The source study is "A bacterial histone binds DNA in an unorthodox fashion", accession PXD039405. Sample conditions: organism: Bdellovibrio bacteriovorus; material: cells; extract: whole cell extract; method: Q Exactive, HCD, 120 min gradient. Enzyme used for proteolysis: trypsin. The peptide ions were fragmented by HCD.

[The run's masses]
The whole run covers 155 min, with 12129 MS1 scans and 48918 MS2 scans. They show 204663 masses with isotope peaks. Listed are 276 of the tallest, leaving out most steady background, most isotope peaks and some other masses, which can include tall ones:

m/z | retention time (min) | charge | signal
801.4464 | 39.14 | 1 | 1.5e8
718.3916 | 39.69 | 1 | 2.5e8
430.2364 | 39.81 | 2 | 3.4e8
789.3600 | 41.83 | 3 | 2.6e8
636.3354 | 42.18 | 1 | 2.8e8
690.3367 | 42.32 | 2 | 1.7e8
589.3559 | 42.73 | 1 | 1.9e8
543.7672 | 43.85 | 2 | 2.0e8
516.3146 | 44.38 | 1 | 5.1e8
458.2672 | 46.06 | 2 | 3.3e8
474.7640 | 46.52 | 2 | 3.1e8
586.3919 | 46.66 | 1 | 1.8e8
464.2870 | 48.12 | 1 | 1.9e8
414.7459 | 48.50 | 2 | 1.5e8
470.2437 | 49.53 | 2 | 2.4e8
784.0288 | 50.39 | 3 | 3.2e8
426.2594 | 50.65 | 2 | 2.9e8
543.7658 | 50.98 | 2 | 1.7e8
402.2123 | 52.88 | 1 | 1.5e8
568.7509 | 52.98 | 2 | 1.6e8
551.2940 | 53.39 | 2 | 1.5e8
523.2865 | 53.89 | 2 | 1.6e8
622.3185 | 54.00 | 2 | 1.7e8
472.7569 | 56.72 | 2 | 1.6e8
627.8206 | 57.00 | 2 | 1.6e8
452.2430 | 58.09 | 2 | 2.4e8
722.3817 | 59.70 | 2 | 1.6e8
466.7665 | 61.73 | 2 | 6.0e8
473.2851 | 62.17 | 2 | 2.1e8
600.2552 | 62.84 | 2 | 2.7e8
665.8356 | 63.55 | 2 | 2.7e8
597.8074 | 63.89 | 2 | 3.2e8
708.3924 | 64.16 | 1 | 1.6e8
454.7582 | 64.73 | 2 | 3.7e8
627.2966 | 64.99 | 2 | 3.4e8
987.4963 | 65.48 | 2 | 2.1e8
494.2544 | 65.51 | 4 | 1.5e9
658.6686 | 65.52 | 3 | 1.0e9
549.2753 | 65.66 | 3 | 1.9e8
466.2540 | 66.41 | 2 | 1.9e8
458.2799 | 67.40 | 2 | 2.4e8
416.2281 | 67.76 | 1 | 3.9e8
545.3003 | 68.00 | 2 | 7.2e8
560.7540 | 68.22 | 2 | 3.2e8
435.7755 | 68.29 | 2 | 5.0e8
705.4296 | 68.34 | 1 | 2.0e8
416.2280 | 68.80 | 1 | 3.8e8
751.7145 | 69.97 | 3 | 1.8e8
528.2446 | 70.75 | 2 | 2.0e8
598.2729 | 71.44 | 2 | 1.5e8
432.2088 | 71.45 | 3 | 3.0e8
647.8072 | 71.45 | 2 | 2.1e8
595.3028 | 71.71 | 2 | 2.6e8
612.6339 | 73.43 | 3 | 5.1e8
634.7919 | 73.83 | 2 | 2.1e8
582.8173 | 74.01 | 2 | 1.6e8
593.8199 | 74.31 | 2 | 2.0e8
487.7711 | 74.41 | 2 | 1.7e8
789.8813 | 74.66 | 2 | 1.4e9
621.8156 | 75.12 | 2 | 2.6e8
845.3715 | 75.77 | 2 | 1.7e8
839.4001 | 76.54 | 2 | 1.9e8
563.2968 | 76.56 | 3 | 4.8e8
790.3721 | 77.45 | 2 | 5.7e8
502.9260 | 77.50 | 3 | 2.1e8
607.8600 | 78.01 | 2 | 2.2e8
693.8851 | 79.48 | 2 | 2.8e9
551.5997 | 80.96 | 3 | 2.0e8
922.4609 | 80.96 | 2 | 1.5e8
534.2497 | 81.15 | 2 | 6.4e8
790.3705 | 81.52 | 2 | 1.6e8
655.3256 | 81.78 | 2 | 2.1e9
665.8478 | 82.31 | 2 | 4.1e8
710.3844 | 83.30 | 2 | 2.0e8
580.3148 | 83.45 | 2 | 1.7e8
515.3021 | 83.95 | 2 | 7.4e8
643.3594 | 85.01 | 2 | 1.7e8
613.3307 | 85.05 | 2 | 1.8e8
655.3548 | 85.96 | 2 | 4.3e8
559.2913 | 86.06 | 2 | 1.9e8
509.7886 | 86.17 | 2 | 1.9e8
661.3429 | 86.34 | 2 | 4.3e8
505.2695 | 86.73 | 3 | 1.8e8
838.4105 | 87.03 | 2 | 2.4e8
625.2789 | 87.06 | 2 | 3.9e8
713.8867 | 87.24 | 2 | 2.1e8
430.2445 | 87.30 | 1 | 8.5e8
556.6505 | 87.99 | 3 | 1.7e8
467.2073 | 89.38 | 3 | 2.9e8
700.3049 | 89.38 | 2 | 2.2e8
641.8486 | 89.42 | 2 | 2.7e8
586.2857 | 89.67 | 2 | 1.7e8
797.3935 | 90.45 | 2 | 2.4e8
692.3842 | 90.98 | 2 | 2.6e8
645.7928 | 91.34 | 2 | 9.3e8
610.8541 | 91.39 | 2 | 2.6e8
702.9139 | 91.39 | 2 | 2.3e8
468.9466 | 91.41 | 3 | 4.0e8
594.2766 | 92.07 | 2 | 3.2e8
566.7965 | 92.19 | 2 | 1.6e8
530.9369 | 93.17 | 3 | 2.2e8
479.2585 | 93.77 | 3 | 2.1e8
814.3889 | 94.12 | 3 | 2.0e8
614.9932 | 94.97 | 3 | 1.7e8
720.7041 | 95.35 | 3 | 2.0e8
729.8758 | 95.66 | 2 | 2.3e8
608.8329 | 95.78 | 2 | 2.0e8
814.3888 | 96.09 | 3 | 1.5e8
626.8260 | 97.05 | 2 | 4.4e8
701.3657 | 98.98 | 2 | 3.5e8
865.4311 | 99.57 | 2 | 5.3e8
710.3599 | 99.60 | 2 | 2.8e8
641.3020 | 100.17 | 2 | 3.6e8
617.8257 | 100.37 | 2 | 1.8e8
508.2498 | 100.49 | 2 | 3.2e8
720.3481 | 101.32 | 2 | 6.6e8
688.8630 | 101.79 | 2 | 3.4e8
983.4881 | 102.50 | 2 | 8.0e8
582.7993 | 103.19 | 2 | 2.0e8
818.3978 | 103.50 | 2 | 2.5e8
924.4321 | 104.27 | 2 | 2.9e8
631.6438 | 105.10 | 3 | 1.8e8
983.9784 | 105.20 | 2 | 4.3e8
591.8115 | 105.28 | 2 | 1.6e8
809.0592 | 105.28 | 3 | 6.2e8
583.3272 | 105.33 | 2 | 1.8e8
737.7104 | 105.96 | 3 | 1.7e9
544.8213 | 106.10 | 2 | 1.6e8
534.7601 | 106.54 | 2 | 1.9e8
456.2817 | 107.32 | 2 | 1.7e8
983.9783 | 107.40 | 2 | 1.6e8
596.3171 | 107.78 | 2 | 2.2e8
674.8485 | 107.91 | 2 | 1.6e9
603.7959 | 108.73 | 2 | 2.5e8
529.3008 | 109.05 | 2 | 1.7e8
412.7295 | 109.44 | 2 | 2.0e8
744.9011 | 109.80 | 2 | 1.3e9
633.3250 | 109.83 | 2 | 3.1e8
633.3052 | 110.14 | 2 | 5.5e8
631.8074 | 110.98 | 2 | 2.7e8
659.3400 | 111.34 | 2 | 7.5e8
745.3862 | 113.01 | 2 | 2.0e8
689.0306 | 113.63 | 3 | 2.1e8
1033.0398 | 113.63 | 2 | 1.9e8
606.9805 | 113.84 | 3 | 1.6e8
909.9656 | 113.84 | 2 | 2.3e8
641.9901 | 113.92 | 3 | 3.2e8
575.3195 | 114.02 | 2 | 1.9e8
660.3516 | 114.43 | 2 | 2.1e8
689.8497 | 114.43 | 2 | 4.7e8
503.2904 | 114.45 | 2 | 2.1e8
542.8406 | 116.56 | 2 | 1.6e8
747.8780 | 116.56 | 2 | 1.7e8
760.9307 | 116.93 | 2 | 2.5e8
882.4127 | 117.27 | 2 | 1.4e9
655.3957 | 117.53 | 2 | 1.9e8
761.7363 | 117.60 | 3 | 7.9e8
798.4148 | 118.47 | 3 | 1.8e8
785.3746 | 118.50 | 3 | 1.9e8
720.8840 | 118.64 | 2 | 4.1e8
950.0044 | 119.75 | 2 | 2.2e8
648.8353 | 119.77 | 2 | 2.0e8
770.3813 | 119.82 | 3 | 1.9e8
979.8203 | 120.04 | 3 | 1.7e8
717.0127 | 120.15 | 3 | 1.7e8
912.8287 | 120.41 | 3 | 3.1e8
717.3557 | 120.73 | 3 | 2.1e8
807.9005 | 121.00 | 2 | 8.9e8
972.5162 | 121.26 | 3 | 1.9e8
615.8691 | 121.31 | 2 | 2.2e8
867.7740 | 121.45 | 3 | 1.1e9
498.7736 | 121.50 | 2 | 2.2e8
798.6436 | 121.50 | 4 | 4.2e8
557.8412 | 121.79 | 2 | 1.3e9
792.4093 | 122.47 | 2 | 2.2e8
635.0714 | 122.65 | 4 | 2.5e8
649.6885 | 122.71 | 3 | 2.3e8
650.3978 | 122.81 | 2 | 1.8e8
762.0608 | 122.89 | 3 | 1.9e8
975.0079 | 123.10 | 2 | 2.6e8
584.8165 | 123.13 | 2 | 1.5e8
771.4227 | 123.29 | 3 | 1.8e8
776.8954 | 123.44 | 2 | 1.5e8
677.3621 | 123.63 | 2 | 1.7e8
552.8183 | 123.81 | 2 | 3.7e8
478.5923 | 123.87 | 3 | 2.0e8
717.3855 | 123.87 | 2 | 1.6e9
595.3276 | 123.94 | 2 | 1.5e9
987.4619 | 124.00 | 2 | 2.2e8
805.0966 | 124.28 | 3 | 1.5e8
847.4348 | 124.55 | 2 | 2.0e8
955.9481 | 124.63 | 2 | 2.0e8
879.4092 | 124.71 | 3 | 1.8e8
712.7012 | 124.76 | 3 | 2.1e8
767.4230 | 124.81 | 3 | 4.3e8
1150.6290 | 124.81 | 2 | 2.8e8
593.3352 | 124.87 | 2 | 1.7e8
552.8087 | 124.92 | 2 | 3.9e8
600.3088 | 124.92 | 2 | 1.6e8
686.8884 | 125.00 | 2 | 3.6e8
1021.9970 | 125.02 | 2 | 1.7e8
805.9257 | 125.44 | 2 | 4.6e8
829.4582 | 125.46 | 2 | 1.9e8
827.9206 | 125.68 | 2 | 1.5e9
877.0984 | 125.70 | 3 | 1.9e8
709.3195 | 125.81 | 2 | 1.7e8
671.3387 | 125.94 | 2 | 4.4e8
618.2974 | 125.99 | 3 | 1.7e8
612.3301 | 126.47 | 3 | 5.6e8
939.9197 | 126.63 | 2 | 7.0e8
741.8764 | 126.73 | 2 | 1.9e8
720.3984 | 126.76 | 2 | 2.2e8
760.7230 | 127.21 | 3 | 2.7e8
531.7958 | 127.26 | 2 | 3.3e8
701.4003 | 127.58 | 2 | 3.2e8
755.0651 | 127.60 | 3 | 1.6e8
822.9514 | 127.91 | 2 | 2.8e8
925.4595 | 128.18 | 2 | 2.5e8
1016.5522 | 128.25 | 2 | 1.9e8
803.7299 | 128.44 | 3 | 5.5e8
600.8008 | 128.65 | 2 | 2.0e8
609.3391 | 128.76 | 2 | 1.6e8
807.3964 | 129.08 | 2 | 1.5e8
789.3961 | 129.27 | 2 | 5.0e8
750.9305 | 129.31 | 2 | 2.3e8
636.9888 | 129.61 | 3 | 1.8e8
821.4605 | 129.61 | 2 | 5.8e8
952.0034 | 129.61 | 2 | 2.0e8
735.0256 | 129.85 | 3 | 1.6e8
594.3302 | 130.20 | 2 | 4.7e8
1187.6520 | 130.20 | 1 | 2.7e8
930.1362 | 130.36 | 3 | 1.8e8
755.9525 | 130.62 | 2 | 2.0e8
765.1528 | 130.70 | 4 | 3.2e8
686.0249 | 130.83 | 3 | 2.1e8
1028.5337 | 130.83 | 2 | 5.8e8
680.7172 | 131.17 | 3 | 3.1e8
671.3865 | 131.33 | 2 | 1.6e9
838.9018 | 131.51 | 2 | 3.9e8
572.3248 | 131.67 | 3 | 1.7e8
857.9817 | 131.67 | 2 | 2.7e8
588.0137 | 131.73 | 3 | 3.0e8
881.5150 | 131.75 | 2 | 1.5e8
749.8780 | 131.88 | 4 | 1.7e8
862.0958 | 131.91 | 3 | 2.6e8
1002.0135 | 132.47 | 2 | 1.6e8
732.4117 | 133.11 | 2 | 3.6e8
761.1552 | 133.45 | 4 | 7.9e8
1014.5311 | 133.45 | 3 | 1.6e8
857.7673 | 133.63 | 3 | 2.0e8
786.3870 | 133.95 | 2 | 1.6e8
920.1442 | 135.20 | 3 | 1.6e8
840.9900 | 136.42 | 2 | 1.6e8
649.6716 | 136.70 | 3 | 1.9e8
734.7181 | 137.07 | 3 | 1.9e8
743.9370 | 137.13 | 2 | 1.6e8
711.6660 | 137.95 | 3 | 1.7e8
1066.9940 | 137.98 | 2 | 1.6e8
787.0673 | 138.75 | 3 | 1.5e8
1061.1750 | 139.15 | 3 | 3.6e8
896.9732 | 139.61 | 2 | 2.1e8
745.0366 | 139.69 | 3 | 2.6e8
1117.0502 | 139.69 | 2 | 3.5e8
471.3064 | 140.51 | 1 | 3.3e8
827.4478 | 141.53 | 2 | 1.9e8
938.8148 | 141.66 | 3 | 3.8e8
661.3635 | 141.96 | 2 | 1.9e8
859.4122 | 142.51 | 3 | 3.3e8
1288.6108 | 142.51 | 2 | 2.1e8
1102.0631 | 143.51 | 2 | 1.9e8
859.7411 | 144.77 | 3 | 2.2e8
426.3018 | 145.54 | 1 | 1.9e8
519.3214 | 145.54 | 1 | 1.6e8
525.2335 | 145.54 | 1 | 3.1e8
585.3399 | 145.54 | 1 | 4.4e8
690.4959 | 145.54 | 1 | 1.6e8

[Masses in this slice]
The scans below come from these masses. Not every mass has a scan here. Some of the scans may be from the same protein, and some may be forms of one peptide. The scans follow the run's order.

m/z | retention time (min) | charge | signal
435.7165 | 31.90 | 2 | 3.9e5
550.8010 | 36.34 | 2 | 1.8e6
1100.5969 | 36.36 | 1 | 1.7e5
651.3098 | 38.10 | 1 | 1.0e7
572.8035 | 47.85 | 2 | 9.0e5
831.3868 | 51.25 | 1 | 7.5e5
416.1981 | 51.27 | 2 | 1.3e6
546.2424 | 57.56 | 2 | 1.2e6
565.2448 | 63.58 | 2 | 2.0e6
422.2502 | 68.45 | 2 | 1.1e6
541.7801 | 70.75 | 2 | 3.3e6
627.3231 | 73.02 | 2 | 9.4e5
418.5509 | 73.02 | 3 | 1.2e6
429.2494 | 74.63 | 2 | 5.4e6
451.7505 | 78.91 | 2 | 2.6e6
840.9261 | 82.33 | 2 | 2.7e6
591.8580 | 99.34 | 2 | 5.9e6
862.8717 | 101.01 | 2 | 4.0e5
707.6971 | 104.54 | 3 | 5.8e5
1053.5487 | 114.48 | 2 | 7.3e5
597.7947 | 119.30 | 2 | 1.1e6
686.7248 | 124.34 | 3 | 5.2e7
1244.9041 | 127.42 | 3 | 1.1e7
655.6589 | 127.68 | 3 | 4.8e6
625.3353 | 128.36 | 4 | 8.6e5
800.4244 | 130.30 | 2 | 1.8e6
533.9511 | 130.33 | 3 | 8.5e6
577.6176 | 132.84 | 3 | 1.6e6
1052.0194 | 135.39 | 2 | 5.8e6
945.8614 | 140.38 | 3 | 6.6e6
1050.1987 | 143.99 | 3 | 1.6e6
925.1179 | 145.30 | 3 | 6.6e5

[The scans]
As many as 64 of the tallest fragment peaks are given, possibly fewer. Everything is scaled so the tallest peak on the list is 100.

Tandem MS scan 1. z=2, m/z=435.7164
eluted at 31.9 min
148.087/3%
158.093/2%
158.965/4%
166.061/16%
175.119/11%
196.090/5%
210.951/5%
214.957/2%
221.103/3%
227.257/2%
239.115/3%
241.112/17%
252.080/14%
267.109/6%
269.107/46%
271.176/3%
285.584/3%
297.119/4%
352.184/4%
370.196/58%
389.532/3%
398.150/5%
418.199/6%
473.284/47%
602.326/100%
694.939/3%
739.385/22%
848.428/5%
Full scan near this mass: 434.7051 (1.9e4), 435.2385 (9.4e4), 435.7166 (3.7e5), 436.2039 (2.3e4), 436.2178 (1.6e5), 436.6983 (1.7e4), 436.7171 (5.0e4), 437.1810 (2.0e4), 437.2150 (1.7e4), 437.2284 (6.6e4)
Candidates, best first:
#1 MHEGQIR	tentative, 50%
#2 MHEGQLR	tentative, 50%
The sequence fits with Ile and with Leu.
Source protein: GTP pyrophosphokinase (Bd1570, Q6MMQ6)
Labelled peaks, assuming the first: 158.09: y1-NH3; 175.12: y1; 239.12: int HE-CO; 241.11: a2; 267.11: int HE; 269.11: b2; 271.18: y2-NH3; 370.20: y6 2+; 398.15: b3; 473.28: y4; 602.33: y5; 739.39: y6

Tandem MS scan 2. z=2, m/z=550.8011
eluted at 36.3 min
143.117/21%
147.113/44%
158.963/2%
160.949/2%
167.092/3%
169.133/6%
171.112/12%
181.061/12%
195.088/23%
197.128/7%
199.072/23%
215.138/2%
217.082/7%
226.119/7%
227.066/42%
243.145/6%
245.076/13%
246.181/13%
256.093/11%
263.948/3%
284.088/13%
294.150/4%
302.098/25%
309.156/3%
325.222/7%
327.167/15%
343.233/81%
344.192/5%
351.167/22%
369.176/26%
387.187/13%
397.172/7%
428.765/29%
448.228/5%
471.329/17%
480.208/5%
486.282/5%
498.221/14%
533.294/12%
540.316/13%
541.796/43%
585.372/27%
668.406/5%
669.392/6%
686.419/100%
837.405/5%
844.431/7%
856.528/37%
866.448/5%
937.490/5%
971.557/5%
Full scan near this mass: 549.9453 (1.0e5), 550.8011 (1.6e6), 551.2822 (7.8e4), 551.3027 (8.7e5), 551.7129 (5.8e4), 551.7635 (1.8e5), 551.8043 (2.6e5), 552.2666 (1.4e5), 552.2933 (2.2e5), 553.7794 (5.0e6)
Candidates, best first:
#1 EDGLTNKPVK	confident, 99%
Source protein: GTP pyrophosphokinase (Bd1570, Q6MMQ6)
Labelled peaks: 143.12: int GL-CO; 147.11: y1; 169.13: int PV-CO; 171.11: int GL; 197.13: int PV; 215.14: int LT; 217.08: a2; 227.07: b2-H2O; 243.15: int NK; 245.08: b2; 246.18: y2; 284.09: b3-H2O; 302.10: b3; 325.22: y3-H2O; 343.23: y3; 344.19: int TNK; 387.19: int DGLT; 397.17: b4-H2O; 428.77: y8 2+; 471.33: y4; 486.28: y9 2+; 498.22: b5-H2O; 541.80: prec-H2O 2+; 585.37: y5; 668.41: y6-H2O; 669.39: y6-NH3; 686.42: y6; 837.41: b8-H2O; 856.53: y8; 971.56: y9

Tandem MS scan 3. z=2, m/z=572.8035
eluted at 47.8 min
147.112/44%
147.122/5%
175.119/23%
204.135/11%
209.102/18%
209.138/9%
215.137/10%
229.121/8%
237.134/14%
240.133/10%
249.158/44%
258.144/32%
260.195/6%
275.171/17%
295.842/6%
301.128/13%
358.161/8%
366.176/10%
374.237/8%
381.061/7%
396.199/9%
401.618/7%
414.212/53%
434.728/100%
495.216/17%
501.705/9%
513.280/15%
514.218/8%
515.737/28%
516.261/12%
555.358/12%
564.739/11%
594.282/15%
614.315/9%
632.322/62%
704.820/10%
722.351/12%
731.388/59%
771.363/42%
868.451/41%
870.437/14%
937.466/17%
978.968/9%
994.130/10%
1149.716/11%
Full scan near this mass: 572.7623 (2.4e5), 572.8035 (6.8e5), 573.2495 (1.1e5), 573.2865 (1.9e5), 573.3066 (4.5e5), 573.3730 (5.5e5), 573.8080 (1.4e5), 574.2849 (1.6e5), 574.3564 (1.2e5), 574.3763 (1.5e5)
Candidates, best first:
#1 LYHVEEVQK	confident, 99%
Source protein: Transcriptional regulator, MerR family (merR, Q6MPC6)
Labelled peaks: 147.11: y1; 209.14: int HV-CO; 237.13: int HV; 249.16: a2; 258.14: y2-NH3; 275.17: y2; 301.13: int YH; 358.16: int VEE; 366.18: int HVE; 374.24: y3; 396.20: b3-H2O; 414.21: b3; 434.73: y7 2+; 495.22: int HVEE; 513.28: b4; 516.26: y8 2+; 614.32: y5-H2O; 632.32: y5; 731.39: y6; 771.36: b6; 868.45: y7; 870.44: b7

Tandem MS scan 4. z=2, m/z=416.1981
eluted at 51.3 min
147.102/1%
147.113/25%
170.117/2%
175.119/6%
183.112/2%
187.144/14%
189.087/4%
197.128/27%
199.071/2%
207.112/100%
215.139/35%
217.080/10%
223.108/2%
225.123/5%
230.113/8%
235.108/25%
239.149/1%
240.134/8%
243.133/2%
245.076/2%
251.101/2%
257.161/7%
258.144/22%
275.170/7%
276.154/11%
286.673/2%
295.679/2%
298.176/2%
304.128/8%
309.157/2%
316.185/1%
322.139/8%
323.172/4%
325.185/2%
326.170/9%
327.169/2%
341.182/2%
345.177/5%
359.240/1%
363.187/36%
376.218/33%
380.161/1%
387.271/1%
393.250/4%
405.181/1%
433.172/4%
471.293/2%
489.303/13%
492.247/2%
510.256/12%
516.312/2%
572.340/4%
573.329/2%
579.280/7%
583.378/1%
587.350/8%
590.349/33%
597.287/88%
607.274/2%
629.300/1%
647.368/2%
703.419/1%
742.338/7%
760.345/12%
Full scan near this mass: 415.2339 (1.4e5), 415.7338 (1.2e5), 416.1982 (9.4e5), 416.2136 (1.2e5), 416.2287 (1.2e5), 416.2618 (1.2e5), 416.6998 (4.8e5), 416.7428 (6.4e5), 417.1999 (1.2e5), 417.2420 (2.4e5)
Candidates, best first:
#1 AYSFSEK	confident, 99%
Source protein: GTP pyrophosphokinase (Bd1570, Q6MMQ6)
Labelled peaks: 147.11: y1; 189.09: int SE-CO; 199.07: int SE-H2O; 207.11: a2; 217.08: int SE; 223.11: int YS-CO; 235.11: b2; 251.10: int YS; 258.14: y2-H2O; 276.15: y2; 304.13: b3-H2O; 322.14: b3; 345.18: y3-H2O; 363.19: y3; 492.25: y4-H2O; 510.26: y4; 579.28: y5-H2O; 597.29: y5; 742.34: y6-H2O; 760.35: y6

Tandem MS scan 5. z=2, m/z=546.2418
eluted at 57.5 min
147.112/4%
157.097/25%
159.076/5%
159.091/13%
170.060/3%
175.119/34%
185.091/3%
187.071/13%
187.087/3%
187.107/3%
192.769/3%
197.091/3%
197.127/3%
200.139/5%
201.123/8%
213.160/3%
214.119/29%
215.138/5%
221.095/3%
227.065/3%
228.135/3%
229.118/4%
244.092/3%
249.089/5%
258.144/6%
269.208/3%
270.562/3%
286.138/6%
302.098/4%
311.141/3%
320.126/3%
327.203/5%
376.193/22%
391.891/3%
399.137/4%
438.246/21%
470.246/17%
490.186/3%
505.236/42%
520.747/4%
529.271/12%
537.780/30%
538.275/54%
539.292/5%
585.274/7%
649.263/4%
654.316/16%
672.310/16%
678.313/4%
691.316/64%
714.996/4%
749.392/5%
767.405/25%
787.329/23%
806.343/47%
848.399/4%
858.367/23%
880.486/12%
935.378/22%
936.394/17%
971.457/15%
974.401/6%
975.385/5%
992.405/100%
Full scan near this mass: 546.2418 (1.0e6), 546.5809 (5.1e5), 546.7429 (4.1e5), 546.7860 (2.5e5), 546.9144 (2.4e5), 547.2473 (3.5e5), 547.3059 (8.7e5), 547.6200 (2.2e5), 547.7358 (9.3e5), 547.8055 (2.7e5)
Candidates, best first:
#1 VGEDWENSR	confident, 99%
Source protein: Transcriptional regulator, MerR family (merR, Q6MPC6)
Labelled peaks: 157.10: b2; 159.08: int GE-CO; 159.09: immonium W; 175.12: y1; 187.07: int GE; 244.09: int EN; 258.14: a3; 286.14: b3; 302.10: int GED; 376.19: y3; 505.24: y4; 691.32: y5; 806.34: y6; 935.38: y7; 974.40: y8-H2O; 975.39: y8-NH3; 992.41: y8

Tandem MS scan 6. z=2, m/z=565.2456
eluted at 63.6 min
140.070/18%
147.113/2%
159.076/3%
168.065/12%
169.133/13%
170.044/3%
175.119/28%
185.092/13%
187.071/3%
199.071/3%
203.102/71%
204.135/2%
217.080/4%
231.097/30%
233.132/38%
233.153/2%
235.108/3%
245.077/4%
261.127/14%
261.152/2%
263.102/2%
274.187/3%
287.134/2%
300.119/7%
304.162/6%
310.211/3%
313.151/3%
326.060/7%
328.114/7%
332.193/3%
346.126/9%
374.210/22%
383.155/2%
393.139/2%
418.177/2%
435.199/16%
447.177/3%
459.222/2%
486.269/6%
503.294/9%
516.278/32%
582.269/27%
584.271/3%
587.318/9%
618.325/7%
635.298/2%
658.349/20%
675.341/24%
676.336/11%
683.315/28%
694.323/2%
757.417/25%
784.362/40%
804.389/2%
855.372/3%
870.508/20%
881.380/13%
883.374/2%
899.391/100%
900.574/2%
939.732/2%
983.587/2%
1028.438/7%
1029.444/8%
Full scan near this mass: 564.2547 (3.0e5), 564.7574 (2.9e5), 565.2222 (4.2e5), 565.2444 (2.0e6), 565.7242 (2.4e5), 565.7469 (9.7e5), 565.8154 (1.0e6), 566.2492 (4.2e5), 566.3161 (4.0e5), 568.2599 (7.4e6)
Candidates, best first:
#1 TEDTTFMER	confident, 99%
Source protein: GTP pyrophosphokinase (Bd1570, Q6MMQ6)
Labelled peaks: 175.12: y1; 199.07: int DT-H2O; 203.10: a2; 217.08: int DT; 231.10: b2; 245.08: int ED; 287.13: y2-NH3; 304.16: y2; 328.11: b3-H2O; 346.13: b3; 418.18: y3-NH3; 435.20: y3; 447.18: b4; 582.27: y4; 683.32: y5; 784.36: y6; 881.38: y7-H2O; 899.39: y7; 1028.44: y8; 1029.44: y8 isotope
Apparently also in the isolation window: M[Oxidation]IIVAAPSGAGK, charge 2, m/z 565.82; its peaks: 147.11: y1; 204.14: y2; 261.13: b2; 332.19: y4; 374.21: b3; 516.28: y6; 587.32: y7; 658.35: y8; 757.42: y9; 870.51: y10; 983.59: y11

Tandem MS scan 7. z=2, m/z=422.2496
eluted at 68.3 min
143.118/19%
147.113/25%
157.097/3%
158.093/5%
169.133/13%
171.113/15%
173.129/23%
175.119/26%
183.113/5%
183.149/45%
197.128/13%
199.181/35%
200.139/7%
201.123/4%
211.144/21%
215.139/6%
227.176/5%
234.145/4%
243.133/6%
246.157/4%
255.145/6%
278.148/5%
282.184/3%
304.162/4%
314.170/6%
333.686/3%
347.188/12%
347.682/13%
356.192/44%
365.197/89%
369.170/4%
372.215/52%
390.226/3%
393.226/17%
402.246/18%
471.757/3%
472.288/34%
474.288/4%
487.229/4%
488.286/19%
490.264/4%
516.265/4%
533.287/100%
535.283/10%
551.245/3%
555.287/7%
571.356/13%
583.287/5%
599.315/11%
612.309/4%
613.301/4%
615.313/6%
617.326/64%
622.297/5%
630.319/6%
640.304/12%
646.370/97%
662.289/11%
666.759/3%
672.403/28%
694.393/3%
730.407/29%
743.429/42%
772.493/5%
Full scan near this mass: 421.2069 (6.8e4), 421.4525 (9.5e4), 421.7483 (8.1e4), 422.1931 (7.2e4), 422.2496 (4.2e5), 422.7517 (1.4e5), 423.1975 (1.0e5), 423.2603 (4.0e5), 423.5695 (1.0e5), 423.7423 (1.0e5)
Candidates, best first:
#1 ILEAIER	leaning, 65%
#2 LLEEALR	doubtful, 30%
More than one peptide fits the precursor and some of the fragments.
Source protein: Transcriptional regulator, MerR family (merR, Q6MPC6), if the peptide is right
Labelled peaks, assuming the first: 158.09: y1-NH3; 175.12: y1; 199.18: a2; 227.18: b2; 304.16: y2; 488.29: y4; 599.32: y5-H2O; 617.33: y5; 730.41: y6

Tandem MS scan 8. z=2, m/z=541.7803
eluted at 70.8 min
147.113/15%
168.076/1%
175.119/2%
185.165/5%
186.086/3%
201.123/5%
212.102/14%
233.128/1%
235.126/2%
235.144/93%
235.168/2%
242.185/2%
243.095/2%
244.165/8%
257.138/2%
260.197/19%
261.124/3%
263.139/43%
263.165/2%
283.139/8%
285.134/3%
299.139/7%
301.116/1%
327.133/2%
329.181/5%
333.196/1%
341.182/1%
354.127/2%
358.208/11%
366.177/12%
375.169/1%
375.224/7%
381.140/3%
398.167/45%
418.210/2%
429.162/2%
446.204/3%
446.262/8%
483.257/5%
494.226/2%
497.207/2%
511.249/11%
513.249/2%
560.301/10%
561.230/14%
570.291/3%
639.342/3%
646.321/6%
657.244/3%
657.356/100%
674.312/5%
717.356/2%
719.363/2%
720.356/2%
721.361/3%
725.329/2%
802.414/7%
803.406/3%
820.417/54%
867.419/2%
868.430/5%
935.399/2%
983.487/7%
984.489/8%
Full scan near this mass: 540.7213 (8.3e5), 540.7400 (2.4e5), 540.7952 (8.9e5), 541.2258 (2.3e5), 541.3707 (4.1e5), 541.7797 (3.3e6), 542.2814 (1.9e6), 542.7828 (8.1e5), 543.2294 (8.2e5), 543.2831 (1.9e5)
Candidates, best first:
#1 VYYPNADLK	confident, 99%
Source protein: GTP pyrophosphokinase (Bd1570, Q6MMQ6)
Labelled peaks: 147.11: y1; 186.09: int NA; 212.10: int PN; 233.13: int YP-CO; 235.14: a2; 242.19: y2-H2O; 260.20: y2; 261.12: int YP; 263.14: b2; 283.14: int PNA; 299.14: int YY-CO; 301.12: int NAD; 327.13: int YY; 329.18: y6 2+; 375.17: int YPN; 375.22: y3; 398.17: int PNAD; 446.20: int YPNA; 446.26: y4; 511.25: int PNADL; 560.30: y5; 639.34: y6-H2O; 657.36: y6; 802.41: y7-H2O; 820.42: y7; 983.49: y8; 984.49: y8 isotope
Apparently also in the isolation window: DIHFPDPNK, charge 2, m/z 541.77; its peaks: 358.21: y3; 366.18: b3; 570.29: y5; 717.36: y6; 725.33: b6

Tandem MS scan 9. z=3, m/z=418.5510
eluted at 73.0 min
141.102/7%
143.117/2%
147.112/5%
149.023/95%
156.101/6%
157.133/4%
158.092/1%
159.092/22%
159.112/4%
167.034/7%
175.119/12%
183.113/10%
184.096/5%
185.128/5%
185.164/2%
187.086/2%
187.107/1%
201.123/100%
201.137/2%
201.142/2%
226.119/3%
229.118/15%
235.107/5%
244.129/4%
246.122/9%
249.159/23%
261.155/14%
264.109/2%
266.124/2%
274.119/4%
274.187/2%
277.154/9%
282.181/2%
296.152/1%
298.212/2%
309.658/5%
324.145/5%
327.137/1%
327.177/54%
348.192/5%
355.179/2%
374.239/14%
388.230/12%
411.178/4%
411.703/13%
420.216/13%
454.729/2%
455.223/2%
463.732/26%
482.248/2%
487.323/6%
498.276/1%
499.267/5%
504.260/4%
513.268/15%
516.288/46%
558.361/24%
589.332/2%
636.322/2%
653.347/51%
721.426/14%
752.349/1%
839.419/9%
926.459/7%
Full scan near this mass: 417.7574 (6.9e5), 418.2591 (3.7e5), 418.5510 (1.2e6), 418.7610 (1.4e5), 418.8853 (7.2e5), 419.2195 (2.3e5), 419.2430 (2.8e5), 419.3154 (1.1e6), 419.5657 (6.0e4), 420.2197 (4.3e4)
Candidates, best first:
#1 DLVSWHQNVR	confident, 99%
Source protein: GTP pyrophosphokinase (Bd1570, Q6MMQ6)
Labelled peaks: 158.09: y1-NH3; 159.09: immonium W; 159.11: int VS-CO; 175.12: y1; 187.11: int VS; 201.12: a2; 229.12: b2; 246.12: int SW-CO; 266.12: int HQ; 274.12: int SW; 274.19: y2; 296.15: int WH-CO; 324.15: int WH; 327.18: y5 2+; 388.23: y3; 411.18: int SWH; 411.70: y6-NH3 2+; 420.22: y6 2+; 454.73: y7-H2O 2+; 455.22: y7-NH3 2+; 463.73: y7 2+; 498.28: y4-H2O; 499.27: y4-NH3; 504.26: y8-H2O 2+; 513.27: y8 2+; 516.29: y4; 636.32: y5-NH3; 653.35: y5; 839.42: y6; 926.46: y7

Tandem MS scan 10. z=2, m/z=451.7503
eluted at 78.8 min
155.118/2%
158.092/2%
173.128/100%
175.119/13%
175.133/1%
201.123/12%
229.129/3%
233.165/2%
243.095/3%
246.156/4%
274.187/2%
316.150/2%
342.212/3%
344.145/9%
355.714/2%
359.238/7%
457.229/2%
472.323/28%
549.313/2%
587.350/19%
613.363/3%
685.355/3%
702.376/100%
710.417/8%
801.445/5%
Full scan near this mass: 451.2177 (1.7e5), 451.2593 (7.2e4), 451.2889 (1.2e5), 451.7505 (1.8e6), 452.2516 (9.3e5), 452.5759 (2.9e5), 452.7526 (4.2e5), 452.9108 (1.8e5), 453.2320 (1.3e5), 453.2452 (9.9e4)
Candidates, best first:
#1 TVDDLLAR	confident, 99%
Source protein: GTP pyrophosphokinase (Bd1570, Q6MMQ6)
Labelled peaks: 158.09: y1-NH3; 173.13: a2; 175.12: y1; 201.12: b2; 229.13: y2-NH3; 246.16: y2; 316.15: b3; 342.21: y3-NH3; 344.15: int DDL; 359.24: y3; 457.23: int DDLL; 472.32: y4; 587.35: y5; 685.36: y6-NH3; 702.38: y6; 801.45: y7

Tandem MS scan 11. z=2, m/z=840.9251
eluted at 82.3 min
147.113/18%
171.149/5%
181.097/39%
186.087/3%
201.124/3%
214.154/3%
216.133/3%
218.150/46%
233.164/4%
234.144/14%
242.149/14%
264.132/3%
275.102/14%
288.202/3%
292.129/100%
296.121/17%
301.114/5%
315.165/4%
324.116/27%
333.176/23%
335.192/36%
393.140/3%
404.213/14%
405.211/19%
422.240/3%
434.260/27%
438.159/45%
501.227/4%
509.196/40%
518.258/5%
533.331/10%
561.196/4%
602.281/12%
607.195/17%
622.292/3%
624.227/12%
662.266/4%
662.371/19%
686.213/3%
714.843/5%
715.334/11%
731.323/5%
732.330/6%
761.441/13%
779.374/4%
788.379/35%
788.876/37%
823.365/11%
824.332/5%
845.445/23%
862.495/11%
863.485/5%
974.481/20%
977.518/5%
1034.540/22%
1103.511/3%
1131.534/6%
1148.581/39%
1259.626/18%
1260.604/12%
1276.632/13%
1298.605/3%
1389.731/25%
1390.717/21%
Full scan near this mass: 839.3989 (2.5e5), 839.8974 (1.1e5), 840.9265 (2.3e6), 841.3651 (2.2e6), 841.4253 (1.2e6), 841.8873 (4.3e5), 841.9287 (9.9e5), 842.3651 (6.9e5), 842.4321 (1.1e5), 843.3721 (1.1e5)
Candidates, best first:
#1 YQLQNGDTVEVVTSK	confident, 99%
Source protein: GTP pyrophosphokinase (Bd1570, Q6MMQ6)
Labelled peaks: 147.11: y1; 201.12: int TV; 214.15: int QL-CO; 216.13: y2-H2O; 234.14: y2; 242.15: int QL; 264.13: a2; 275.10: b2-NH3; 292.13: b2; 335.19: y3; 405.21: b3; 434.26: y4; 533.33: y5; 662.37: y6; 761.44: y7; 862.50: y8; 977.52: y9; 1034.54: y10; 1131.53: y11-NH3; 1148.58: y11; 1259.63: y12-NH3; 1276.63: y12; 1389.73: y13

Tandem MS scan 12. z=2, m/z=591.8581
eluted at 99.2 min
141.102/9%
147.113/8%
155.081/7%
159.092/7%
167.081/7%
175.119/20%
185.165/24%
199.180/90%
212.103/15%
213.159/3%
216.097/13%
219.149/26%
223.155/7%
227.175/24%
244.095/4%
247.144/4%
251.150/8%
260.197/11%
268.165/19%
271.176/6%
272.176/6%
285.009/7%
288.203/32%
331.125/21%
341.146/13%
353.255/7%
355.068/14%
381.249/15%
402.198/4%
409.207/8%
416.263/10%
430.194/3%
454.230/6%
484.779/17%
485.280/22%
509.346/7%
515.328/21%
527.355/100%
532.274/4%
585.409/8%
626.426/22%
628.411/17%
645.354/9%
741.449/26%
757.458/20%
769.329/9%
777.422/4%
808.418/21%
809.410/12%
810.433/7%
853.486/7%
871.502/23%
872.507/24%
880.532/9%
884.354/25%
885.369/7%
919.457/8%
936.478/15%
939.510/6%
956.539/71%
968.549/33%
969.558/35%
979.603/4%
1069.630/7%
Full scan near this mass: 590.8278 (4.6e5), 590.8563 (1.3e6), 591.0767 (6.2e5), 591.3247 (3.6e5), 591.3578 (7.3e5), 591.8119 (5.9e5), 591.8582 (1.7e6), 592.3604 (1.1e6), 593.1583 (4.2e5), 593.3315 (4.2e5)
Candidates, best first:
#1 IISQDVPGLLK	confident, 99%
Source protein: GTP pyrophosphokinase (Bd1570, Q6MMQ6)
Labelled peaks: 147.11: y1; 199.18: a2; 227.18: b2; 260.20: y2; 268.17: int PGL; 331.13: int SQD; 381.25: int PGLL; 430.19: int SQDV; 527.36: y5; 626.43: y6; 741.45: y7; 810.43: b8; 939.51: y9-NH3; 956.54: y9; 1069.63: y10

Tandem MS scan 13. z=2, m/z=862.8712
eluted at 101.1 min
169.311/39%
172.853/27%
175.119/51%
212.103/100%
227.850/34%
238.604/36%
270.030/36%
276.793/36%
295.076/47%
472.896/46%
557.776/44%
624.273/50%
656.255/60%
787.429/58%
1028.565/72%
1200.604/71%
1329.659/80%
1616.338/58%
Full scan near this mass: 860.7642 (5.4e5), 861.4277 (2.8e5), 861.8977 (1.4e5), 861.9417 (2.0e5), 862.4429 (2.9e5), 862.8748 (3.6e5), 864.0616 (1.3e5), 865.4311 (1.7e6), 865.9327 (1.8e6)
Candidates, best first:
#1 M[Oxidation]M[Oxidation]DDGDLQQANWLR	fairly confident, 90%
Source protein: GTP pyrophosphokinase (Bd1570, Q6MMQ6)
Labelled peaks: 175.12: y1; 295.08: b2; 787.43: y6; 1028.57: y8; 1200.60: y10

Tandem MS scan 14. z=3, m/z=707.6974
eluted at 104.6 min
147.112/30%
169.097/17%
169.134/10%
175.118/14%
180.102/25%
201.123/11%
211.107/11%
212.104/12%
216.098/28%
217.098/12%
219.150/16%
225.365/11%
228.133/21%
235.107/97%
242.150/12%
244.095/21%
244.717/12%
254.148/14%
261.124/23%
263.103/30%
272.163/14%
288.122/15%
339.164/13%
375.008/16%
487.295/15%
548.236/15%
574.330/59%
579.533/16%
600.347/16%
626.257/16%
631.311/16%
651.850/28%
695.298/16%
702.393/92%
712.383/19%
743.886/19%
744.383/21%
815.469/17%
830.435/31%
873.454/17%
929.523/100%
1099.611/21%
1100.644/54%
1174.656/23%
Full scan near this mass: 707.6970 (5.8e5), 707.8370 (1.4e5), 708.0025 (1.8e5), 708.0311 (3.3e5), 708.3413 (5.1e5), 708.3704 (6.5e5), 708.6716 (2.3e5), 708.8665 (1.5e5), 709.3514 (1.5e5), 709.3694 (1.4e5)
Candidates, best first:
#1 LM[Oxidation]SEAFAQQGINIQSAQIR	confident, 99%
Source protein: GTP pyrophosphokinase (Bd1570, Q6MMQ6)
Labelled peaks: 175.12: y1; 261.12: b2; 487.30: y4; 548.24: b5; 574.33: y5; 695.30: b6; 702.39: y6; 815.47: y7; 929.52: y8; 1099.61: y10

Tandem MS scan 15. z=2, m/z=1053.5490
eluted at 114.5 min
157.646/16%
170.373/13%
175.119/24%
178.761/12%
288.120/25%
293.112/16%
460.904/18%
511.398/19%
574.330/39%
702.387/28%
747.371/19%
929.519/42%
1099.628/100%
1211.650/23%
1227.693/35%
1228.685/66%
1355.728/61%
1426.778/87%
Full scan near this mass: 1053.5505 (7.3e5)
Candidates, best first:
#1 LMSEAFAQQGINIQSAQIR isolated at M+1	fairly confident, 90%
Source protein: GTP pyrophosphokinase (Bd1570, Q6MMQ6)
Labelled peaks: 175.12: y1; 288.12: int SEA; 574.33: y5; 702.39: y6; 929.52: y8; 1099.63: y10; 1227.69: y11; 1355.73: y12; 1426.78: y13

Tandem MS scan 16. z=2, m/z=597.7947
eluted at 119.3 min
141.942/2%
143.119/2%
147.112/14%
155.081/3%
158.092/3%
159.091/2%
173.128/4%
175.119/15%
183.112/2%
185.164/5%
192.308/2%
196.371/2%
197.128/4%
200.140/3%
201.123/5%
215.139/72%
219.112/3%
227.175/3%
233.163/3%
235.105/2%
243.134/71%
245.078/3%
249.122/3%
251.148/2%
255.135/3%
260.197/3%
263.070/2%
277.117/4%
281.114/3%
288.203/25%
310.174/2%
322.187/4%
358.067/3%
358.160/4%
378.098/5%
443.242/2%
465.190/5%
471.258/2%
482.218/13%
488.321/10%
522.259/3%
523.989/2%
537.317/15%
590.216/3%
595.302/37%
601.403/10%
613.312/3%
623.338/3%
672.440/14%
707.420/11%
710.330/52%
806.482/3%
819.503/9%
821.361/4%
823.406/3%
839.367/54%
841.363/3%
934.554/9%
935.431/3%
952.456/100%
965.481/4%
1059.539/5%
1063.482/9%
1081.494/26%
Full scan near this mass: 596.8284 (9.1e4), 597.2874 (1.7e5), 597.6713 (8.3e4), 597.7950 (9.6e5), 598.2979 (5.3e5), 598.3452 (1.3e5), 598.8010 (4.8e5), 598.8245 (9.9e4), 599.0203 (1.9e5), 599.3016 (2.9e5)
Candidates, best first:
#1 IELEDLC[Carbamidomethyl]FR	confident, 99%
Source protein: GTP pyrophosphokinase (Bd1570, Q6MMQ6)
Labelled peaks: 158.09: y1-NH3; 175.12: y1; 215.14: a2; 243.13: b2; 245.08: int ED; 322.19: y2; 358.16: int LED; 465.19: y3-NH3; 482.22: y3; 595.30: y4; 710.33: y5; 821.36: y6-H2O; 839.37: y6; 935.43: y7-NH3; 952.46: y7; 1063.48: y8-H2O; 1081.49: y8

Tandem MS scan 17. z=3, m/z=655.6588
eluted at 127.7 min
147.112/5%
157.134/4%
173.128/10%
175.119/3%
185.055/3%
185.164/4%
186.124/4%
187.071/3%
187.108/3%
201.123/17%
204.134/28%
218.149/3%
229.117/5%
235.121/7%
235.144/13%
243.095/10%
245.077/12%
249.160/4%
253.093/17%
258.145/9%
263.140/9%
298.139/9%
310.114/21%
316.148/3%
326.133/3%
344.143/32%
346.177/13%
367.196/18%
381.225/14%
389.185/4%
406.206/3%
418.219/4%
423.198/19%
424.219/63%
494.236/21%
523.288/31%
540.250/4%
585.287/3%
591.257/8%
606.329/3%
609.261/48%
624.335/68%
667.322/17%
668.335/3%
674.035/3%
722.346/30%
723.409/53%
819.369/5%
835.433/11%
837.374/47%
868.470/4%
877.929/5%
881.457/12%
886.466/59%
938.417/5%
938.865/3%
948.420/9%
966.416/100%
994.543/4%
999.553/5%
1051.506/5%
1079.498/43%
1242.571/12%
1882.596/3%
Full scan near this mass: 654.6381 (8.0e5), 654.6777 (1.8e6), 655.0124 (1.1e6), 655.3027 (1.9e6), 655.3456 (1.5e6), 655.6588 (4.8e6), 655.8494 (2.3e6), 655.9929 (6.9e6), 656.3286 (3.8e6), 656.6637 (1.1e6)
Candidates, best first:
#1 DHGLADLDELYVTVGYGK	tentative, 50%
#2 DHGIADLDELYVTVGYGK	tentative, 50%
The sequence fits with Ile and with Leu.
Source protein: GTP pyrophosphokinase (Bd1570, Q6MMQ6)
Labelled peaks, assuming the first: 147.11: y1; 173.13: int VT-CO; 186.12: y2-H2O; 187.07: int AD; 187.11: y2-NH3; 201.12: int VT; 204.13: y2; 229.12: int DL; 235.14: int YV-CO; 245.08: int DE; 253.09: b2; 258.15: int TVG; 263.14: int YV; 310.11: b3; 344.14: int DLD; 367.20: y3; 406.21: y4-H2O; 423.20: b4; 424.22: y4; 494.24: b5; 523.29: y5; 540.25: b10 2+; 591.26: b6-H2O; 606.33: y6-H2O; 609.26: b6; 624.34: y6; 722.35: b7; 723.41: y7; 819.37: b8-H2O; 837.37: b8; 886.47: y8; 938.42: a9; 966.42: b9; 999.55: y9; 1051.51: a10; 1079.50: b10; 1242.57: b11

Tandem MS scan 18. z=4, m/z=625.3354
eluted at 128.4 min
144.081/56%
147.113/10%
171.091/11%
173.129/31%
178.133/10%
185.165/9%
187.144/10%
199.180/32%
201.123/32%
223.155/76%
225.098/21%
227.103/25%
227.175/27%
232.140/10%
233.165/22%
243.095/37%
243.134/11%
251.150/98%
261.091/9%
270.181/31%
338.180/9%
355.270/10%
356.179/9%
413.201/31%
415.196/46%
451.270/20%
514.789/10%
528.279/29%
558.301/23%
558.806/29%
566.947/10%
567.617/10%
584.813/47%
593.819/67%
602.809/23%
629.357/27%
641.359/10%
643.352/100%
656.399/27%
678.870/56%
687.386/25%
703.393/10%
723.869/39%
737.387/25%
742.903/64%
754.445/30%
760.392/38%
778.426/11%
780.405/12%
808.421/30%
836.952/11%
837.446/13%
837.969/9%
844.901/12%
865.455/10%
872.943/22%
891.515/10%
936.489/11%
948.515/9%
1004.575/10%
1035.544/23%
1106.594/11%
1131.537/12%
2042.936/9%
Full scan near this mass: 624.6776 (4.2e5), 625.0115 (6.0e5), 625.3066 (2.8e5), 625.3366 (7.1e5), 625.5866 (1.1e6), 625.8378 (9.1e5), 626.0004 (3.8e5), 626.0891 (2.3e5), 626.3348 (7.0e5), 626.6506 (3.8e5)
Candidates, best first:
#1 HISLVGGNLHSAVAQMELLLHSAT	confident, 99%
Source protein: Transcriptional regulator, MerR family (merR, Q6MPC6)
Labelled peaks: 173.13: int IS-CO; 199.18: int LL-CO; 201.12: int IS; 223.16: a2; 225.10: int HS; 227.18: int LL; 243.13: int EL; 251.15: b2; 261.09: int ME; 270.18: int LVG; 338.18: b3; 415.20: y4; 451.27: b4; 514.79: b10 2+; 528.28: y5; 558.30: b11 2+; 558.81: b11 2+ isotope; 584.81: b12-H2O 2+; 593.82: b12 2+; 641.36: y6; 643.35: b13 2+; 678.87: b14 2+; 742.90: b15 2+; 754.45: y7; 778.43: b8; 808.42: b16 2+; 872.94: b17 2+; 891.52: b9

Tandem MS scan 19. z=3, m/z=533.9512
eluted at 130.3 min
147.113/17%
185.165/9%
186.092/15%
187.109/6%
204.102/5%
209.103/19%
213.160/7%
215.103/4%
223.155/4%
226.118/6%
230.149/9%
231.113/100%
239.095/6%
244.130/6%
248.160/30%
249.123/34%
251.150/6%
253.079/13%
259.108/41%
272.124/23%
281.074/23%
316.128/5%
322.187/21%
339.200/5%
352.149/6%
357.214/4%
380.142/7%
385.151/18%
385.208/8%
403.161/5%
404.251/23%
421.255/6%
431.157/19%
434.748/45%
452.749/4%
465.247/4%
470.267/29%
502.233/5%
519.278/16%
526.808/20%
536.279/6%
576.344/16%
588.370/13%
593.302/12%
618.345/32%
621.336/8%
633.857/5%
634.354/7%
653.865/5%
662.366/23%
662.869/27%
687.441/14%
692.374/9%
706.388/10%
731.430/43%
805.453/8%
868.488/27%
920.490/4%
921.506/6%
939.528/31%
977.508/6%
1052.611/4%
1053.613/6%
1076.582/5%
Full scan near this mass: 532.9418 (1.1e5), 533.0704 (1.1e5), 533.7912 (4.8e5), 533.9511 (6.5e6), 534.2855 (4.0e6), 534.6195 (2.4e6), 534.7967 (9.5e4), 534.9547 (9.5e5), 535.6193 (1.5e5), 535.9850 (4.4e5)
Candidates, best first:
#1 EFGDVIAHLVDGVTK	confident, 99%
Source protein: GTP pyrophosphokinase (Bd1570, Q6MMQ6)
Labelled peaks: 147.11: y1; 185.17: int VI-CO; 187.11: int DV-CO; 209.10: int AH; 213.16: int VI; 215.10: int DV; 223.16: int HL-CO; 230.15: y2-H2O; 248.16: y2; 249.12: a2; 251.15: int HL; 259.11: b2-H2O; 272.12: int GDV; 316.13: b3-H2O; 322.19: int IAH; 357.21: y7-H2O 2+; 385.21: int GDVI; 404.25: y4; 421.26: int VIAH; 431.16: b4-H2O; 434.75: y8 2+; 465.25: int HLVD; 470.27: y9 2+; 519.28: y5; 526.81: y10 2+; 576.34: y11 2+; 618.35: y6; 633.86: y12 2+; 634.35: y12 2+ isotope; 662.37: y13 2+; 662.87: y13 2+ isotope; 731.43: y7; 868.49: y8; 921.51: y9-H2O; 939.53: y9; 1052.61: y10; 1053.61: y10 isotope

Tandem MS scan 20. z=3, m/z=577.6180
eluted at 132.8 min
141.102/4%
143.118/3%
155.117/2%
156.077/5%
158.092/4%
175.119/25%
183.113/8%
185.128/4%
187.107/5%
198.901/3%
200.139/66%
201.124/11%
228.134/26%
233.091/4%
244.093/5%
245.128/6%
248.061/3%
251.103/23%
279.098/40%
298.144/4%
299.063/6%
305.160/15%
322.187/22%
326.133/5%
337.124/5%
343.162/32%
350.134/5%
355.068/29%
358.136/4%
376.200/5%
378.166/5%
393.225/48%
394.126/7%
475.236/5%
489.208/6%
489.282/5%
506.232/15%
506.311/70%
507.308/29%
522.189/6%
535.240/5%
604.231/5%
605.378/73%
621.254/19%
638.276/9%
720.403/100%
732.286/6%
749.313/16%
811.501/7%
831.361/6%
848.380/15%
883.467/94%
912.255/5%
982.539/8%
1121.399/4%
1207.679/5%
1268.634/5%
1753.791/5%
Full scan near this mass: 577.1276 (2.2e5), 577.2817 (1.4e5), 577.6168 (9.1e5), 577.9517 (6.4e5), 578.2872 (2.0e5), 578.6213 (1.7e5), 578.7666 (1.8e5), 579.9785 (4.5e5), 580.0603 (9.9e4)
Candidates, best first:
#1 NIDYDQVYDVLAFR	confident, 99%
Source protein: GTP pyrophosphokinase (Bd1570, Q6MMQ6)
Labelled peaks: 158.09: y1-NH3; 175.12: y1; 185.13: int LA; 200.14: a2; 228.13: b2; 244.09: int DQ; 251.10: int DY-CO; 279.10: int DY; 305.16: y2-NH3; 322.19: y2; 326.13: b3-NH3; 343.16: b3; 376.20: y3-NH3; 378.17: int VYD; 393.23: y3; 394.13: int DYD; 489.28: y4-NH3; 506.23: b4; 506.31: y4; 604.23: b5-NH3; 605.38: y5; 621.25: b5; 720.40: y6; 732.29: b6-NH3; 749.31: b6; 831.36: b7-NH3; 848.38: b7; 883.47: y7; 982.54: y8

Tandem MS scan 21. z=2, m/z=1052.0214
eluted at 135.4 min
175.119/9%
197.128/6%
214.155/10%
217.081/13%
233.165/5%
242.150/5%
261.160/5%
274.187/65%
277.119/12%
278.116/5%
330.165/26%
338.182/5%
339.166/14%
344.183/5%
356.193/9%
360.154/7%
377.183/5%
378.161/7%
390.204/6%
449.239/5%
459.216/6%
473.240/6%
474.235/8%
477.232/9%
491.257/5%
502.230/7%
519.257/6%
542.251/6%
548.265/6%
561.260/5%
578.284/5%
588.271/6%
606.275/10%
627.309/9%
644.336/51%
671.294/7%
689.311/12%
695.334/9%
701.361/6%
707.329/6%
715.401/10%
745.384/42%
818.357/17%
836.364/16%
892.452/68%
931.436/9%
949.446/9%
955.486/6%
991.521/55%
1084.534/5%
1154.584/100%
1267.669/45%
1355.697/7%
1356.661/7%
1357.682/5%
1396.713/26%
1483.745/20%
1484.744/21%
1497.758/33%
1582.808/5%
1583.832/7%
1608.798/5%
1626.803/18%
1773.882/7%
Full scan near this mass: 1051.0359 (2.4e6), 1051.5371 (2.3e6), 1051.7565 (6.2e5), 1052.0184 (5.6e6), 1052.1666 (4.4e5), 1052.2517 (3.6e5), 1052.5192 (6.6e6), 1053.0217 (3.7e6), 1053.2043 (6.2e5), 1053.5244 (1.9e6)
Candidates, best first:
#1 TDLFETEIYVFTPTGDVR	confident, 99%
Source protein: GTP pyrophosphokinase (Bd1570, Q6MMQ6)
Labelled peaks: 175.12: y1; 217.08: b2; 233.17: int LF-CO; 261.16: int LF; 274.19: y2; 277.12: int FE; 330.17: b3; 344.18: int TEI; 390.20: int LFE; 449.24: a4; 477.23: b4; 578.28: a5; 588.27: b5-H2O; 606.28: b5; 627.31: y6-NH3; 644.34: y6; 689.31: b6-H2O; 707.33: b6; 745.38: y7; 818.36: b7-H2O; 836.36: b7; 892.45: y8; 931.44: b8-H2O; 949.45: b8; 991.52: y9; 1154.58: y10; 1267.67: y11; 1396.71: y12; 1497.76: y13; 1608.80: y14-H2O; 1626.80: y14; 1773.88: y15
Apparently also in the isolation window: QINYVGAGTIEFIFDNATK, charge 2, m/z 1051.04; its peaks: 242.15: b2; 356.19: b3; 519.26: b4; 548.27: y5; 695.33: y6; 955.49: y8; 1084.53: y9; 1483.75: y14; 1582.81: y15

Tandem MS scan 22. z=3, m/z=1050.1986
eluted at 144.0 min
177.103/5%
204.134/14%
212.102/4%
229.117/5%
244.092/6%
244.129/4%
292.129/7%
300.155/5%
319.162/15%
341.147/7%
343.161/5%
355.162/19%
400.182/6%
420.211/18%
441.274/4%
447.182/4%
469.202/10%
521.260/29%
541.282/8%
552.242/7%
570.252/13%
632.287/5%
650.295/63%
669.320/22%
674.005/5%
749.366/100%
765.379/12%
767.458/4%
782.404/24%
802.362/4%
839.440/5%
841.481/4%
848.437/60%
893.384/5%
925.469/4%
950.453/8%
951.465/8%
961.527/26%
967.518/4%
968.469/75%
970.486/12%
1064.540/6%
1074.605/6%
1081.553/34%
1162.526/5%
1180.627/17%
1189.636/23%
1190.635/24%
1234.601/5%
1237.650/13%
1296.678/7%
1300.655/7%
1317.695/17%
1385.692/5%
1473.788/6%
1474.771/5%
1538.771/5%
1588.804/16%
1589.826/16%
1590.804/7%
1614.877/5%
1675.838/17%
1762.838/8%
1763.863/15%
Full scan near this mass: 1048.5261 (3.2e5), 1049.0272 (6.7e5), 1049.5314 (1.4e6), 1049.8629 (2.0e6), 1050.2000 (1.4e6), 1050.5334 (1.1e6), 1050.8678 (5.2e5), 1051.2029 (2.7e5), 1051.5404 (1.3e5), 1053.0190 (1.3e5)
Candidates, best first: unknown

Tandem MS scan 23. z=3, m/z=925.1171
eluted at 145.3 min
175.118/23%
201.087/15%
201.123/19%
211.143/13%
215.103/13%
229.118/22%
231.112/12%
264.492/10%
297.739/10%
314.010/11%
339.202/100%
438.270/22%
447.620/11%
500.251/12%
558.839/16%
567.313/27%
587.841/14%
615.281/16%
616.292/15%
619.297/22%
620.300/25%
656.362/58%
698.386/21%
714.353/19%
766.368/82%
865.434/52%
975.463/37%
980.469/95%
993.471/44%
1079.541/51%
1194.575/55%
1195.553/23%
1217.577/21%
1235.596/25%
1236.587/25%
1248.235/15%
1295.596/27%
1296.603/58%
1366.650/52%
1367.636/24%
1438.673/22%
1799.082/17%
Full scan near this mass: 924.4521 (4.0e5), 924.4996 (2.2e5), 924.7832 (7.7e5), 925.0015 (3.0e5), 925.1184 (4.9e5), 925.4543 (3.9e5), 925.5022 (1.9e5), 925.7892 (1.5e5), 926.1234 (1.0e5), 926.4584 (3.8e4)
Candidates, best first:
#1 QFAGIDVFDIEVAATDVDVFC[Carbamidomethyl]NAVR isolated at M+2	fairly confident, 90%
Source protein: NAD-binding malic protein (AZI86_14800, A0A150WKC2)
Labelled peaks: 175.12: y1; 201.12: int ID-CO; 215.10: int DV; 229.12: int ID; 500.25: b5-NH3; 615.28: b6-NH3; 619.30: y5; 620.30: y5 isotope; 714.35: b7-NH3; 766.37: y6; 865.43: y7; 975.46: b9-H2O; 980.47: y8; 993.47: b9; 1079.54: y9; 1194.58: y10; 1217.58: b11-H2O; 1235.60: b11; 1295.60: y11; 1296.60: y11 isotope; 1366.65: y12

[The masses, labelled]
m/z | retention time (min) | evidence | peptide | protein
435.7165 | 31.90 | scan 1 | MHEGQIR (I or L uncertain) | GTP pyrophosphokinase (Q6MMQ6)
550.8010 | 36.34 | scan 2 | EDGLTNKPVK | GTP pyrophosphokinase (Q6MMQ6)
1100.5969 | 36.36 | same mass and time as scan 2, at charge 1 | EDGLTNKPVK | GTP pyrophosphokinase (Q6MMQ6)
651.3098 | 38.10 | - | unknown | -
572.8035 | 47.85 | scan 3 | LYHVEEVQK | merR
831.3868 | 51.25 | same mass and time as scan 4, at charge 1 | AYSFSEK | GTP pyrophosphokinase (Q6MMQ6)
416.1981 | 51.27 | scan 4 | AYSFSEK | GTP pyrophosphokinase (Q6MMQ6)
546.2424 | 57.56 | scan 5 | VGEDWENSR | merR
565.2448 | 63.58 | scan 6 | TEDTTFMER | GTP pyrophosphokinase (Q6MMQ6)
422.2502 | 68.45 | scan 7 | ILEAIER (uncertain) | merR, if the peptide is right
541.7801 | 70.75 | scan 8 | VYYPNADLK | GTP pyrophosphokinase (Q6MMQ6)
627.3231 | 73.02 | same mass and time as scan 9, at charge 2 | DLVSWHQNVR | GTP pyrophosphokinase (Q6MMQ6)
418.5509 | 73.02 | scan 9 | DLVSWHQNVR | GTP pyrophosphokinase (Q6MMQ6)
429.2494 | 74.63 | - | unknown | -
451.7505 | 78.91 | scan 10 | TVDDLLAR | GTP pyrophosphokinase (Q6MMQ6)
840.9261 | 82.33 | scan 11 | YQLQNGDTVEVVTSK | GTP pyrophosphokinase (Q6MMQ6)
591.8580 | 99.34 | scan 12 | IISQDVPGLLK | GTP pyrophosphokinase (Q6MMQ6)
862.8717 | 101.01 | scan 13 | M[Oxidation]M[Oxidation]DDGDLQQANWLR | GTP pyrophosphokinase (Q6MMQ6)
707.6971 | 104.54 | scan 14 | LM[Oxidation]SEAFAQQGINIQSAQIR | GTP pyrophosphokinase (Q6MMQ6)
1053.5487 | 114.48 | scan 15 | LMSEAFAQQGINIQSAQIR isolated at M+1 | GTP pyrophosphokinase (Q6MMQ6)
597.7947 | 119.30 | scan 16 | IELEDLC[Carbamidomethyl]FR | GTP pyrophosphokinase (Q6MMQ6)
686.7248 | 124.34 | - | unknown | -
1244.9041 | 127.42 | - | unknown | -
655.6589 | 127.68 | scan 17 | DHGLADLDELYVTVGYGK (I or L uncertain) | GTP pyrophosphokinase (Q6MMQ6)
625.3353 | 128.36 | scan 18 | HISLVGGNLHSAVAQMELLLHSAT | merR
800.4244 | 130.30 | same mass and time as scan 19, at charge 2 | EFGDVIAHLVDGVTK | GTP pyrophosphokinase (Q6MMQ6)
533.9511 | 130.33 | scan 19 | EFGDVIAHLVDGVTK | GTP pyrophosphokinase (Q6MMQ6)
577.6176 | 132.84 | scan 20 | NIDYDQVYDVLAFR | GTP pyrophosphokinase (Q6MMQ6)
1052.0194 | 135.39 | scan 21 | TDLFETEIYVFTPTGDVR | GTP pyrophosphokinase (Q6MMQ6)
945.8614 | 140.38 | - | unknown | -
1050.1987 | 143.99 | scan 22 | unknown | -
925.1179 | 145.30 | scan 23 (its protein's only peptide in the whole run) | QFAGIDVFDIEVAATDVDVFC[Carbamidomethyl]NAVR isolated at M+2 | NAD-binding malic protein (A0A150WKC2) (rests on one peptide)

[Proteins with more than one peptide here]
- Scans 1, 2, 4, 6, 8, 9, 10, 11, 12, 13, 14, 15, 16, 17, 19, 20 and 21: 16 peptides of GTP pyrophosphokinase (Bd1570, Q6MMQ6). These scans cover residues 7-24, 27-35, 40-53, 102-116, 194-202, 265-278, 361-384, 395-412, 449-463, 530-547, 569-577 and 667-696 of its 738 residues.
- Scans 3, 5 and 18: 3 peptides of Transcriptional regulator, MerR family (merR, Q6MPC6). These scans cover residues 48-56, 150-158 and 286-309 of its 309 residues. Scan 7 may belong here too.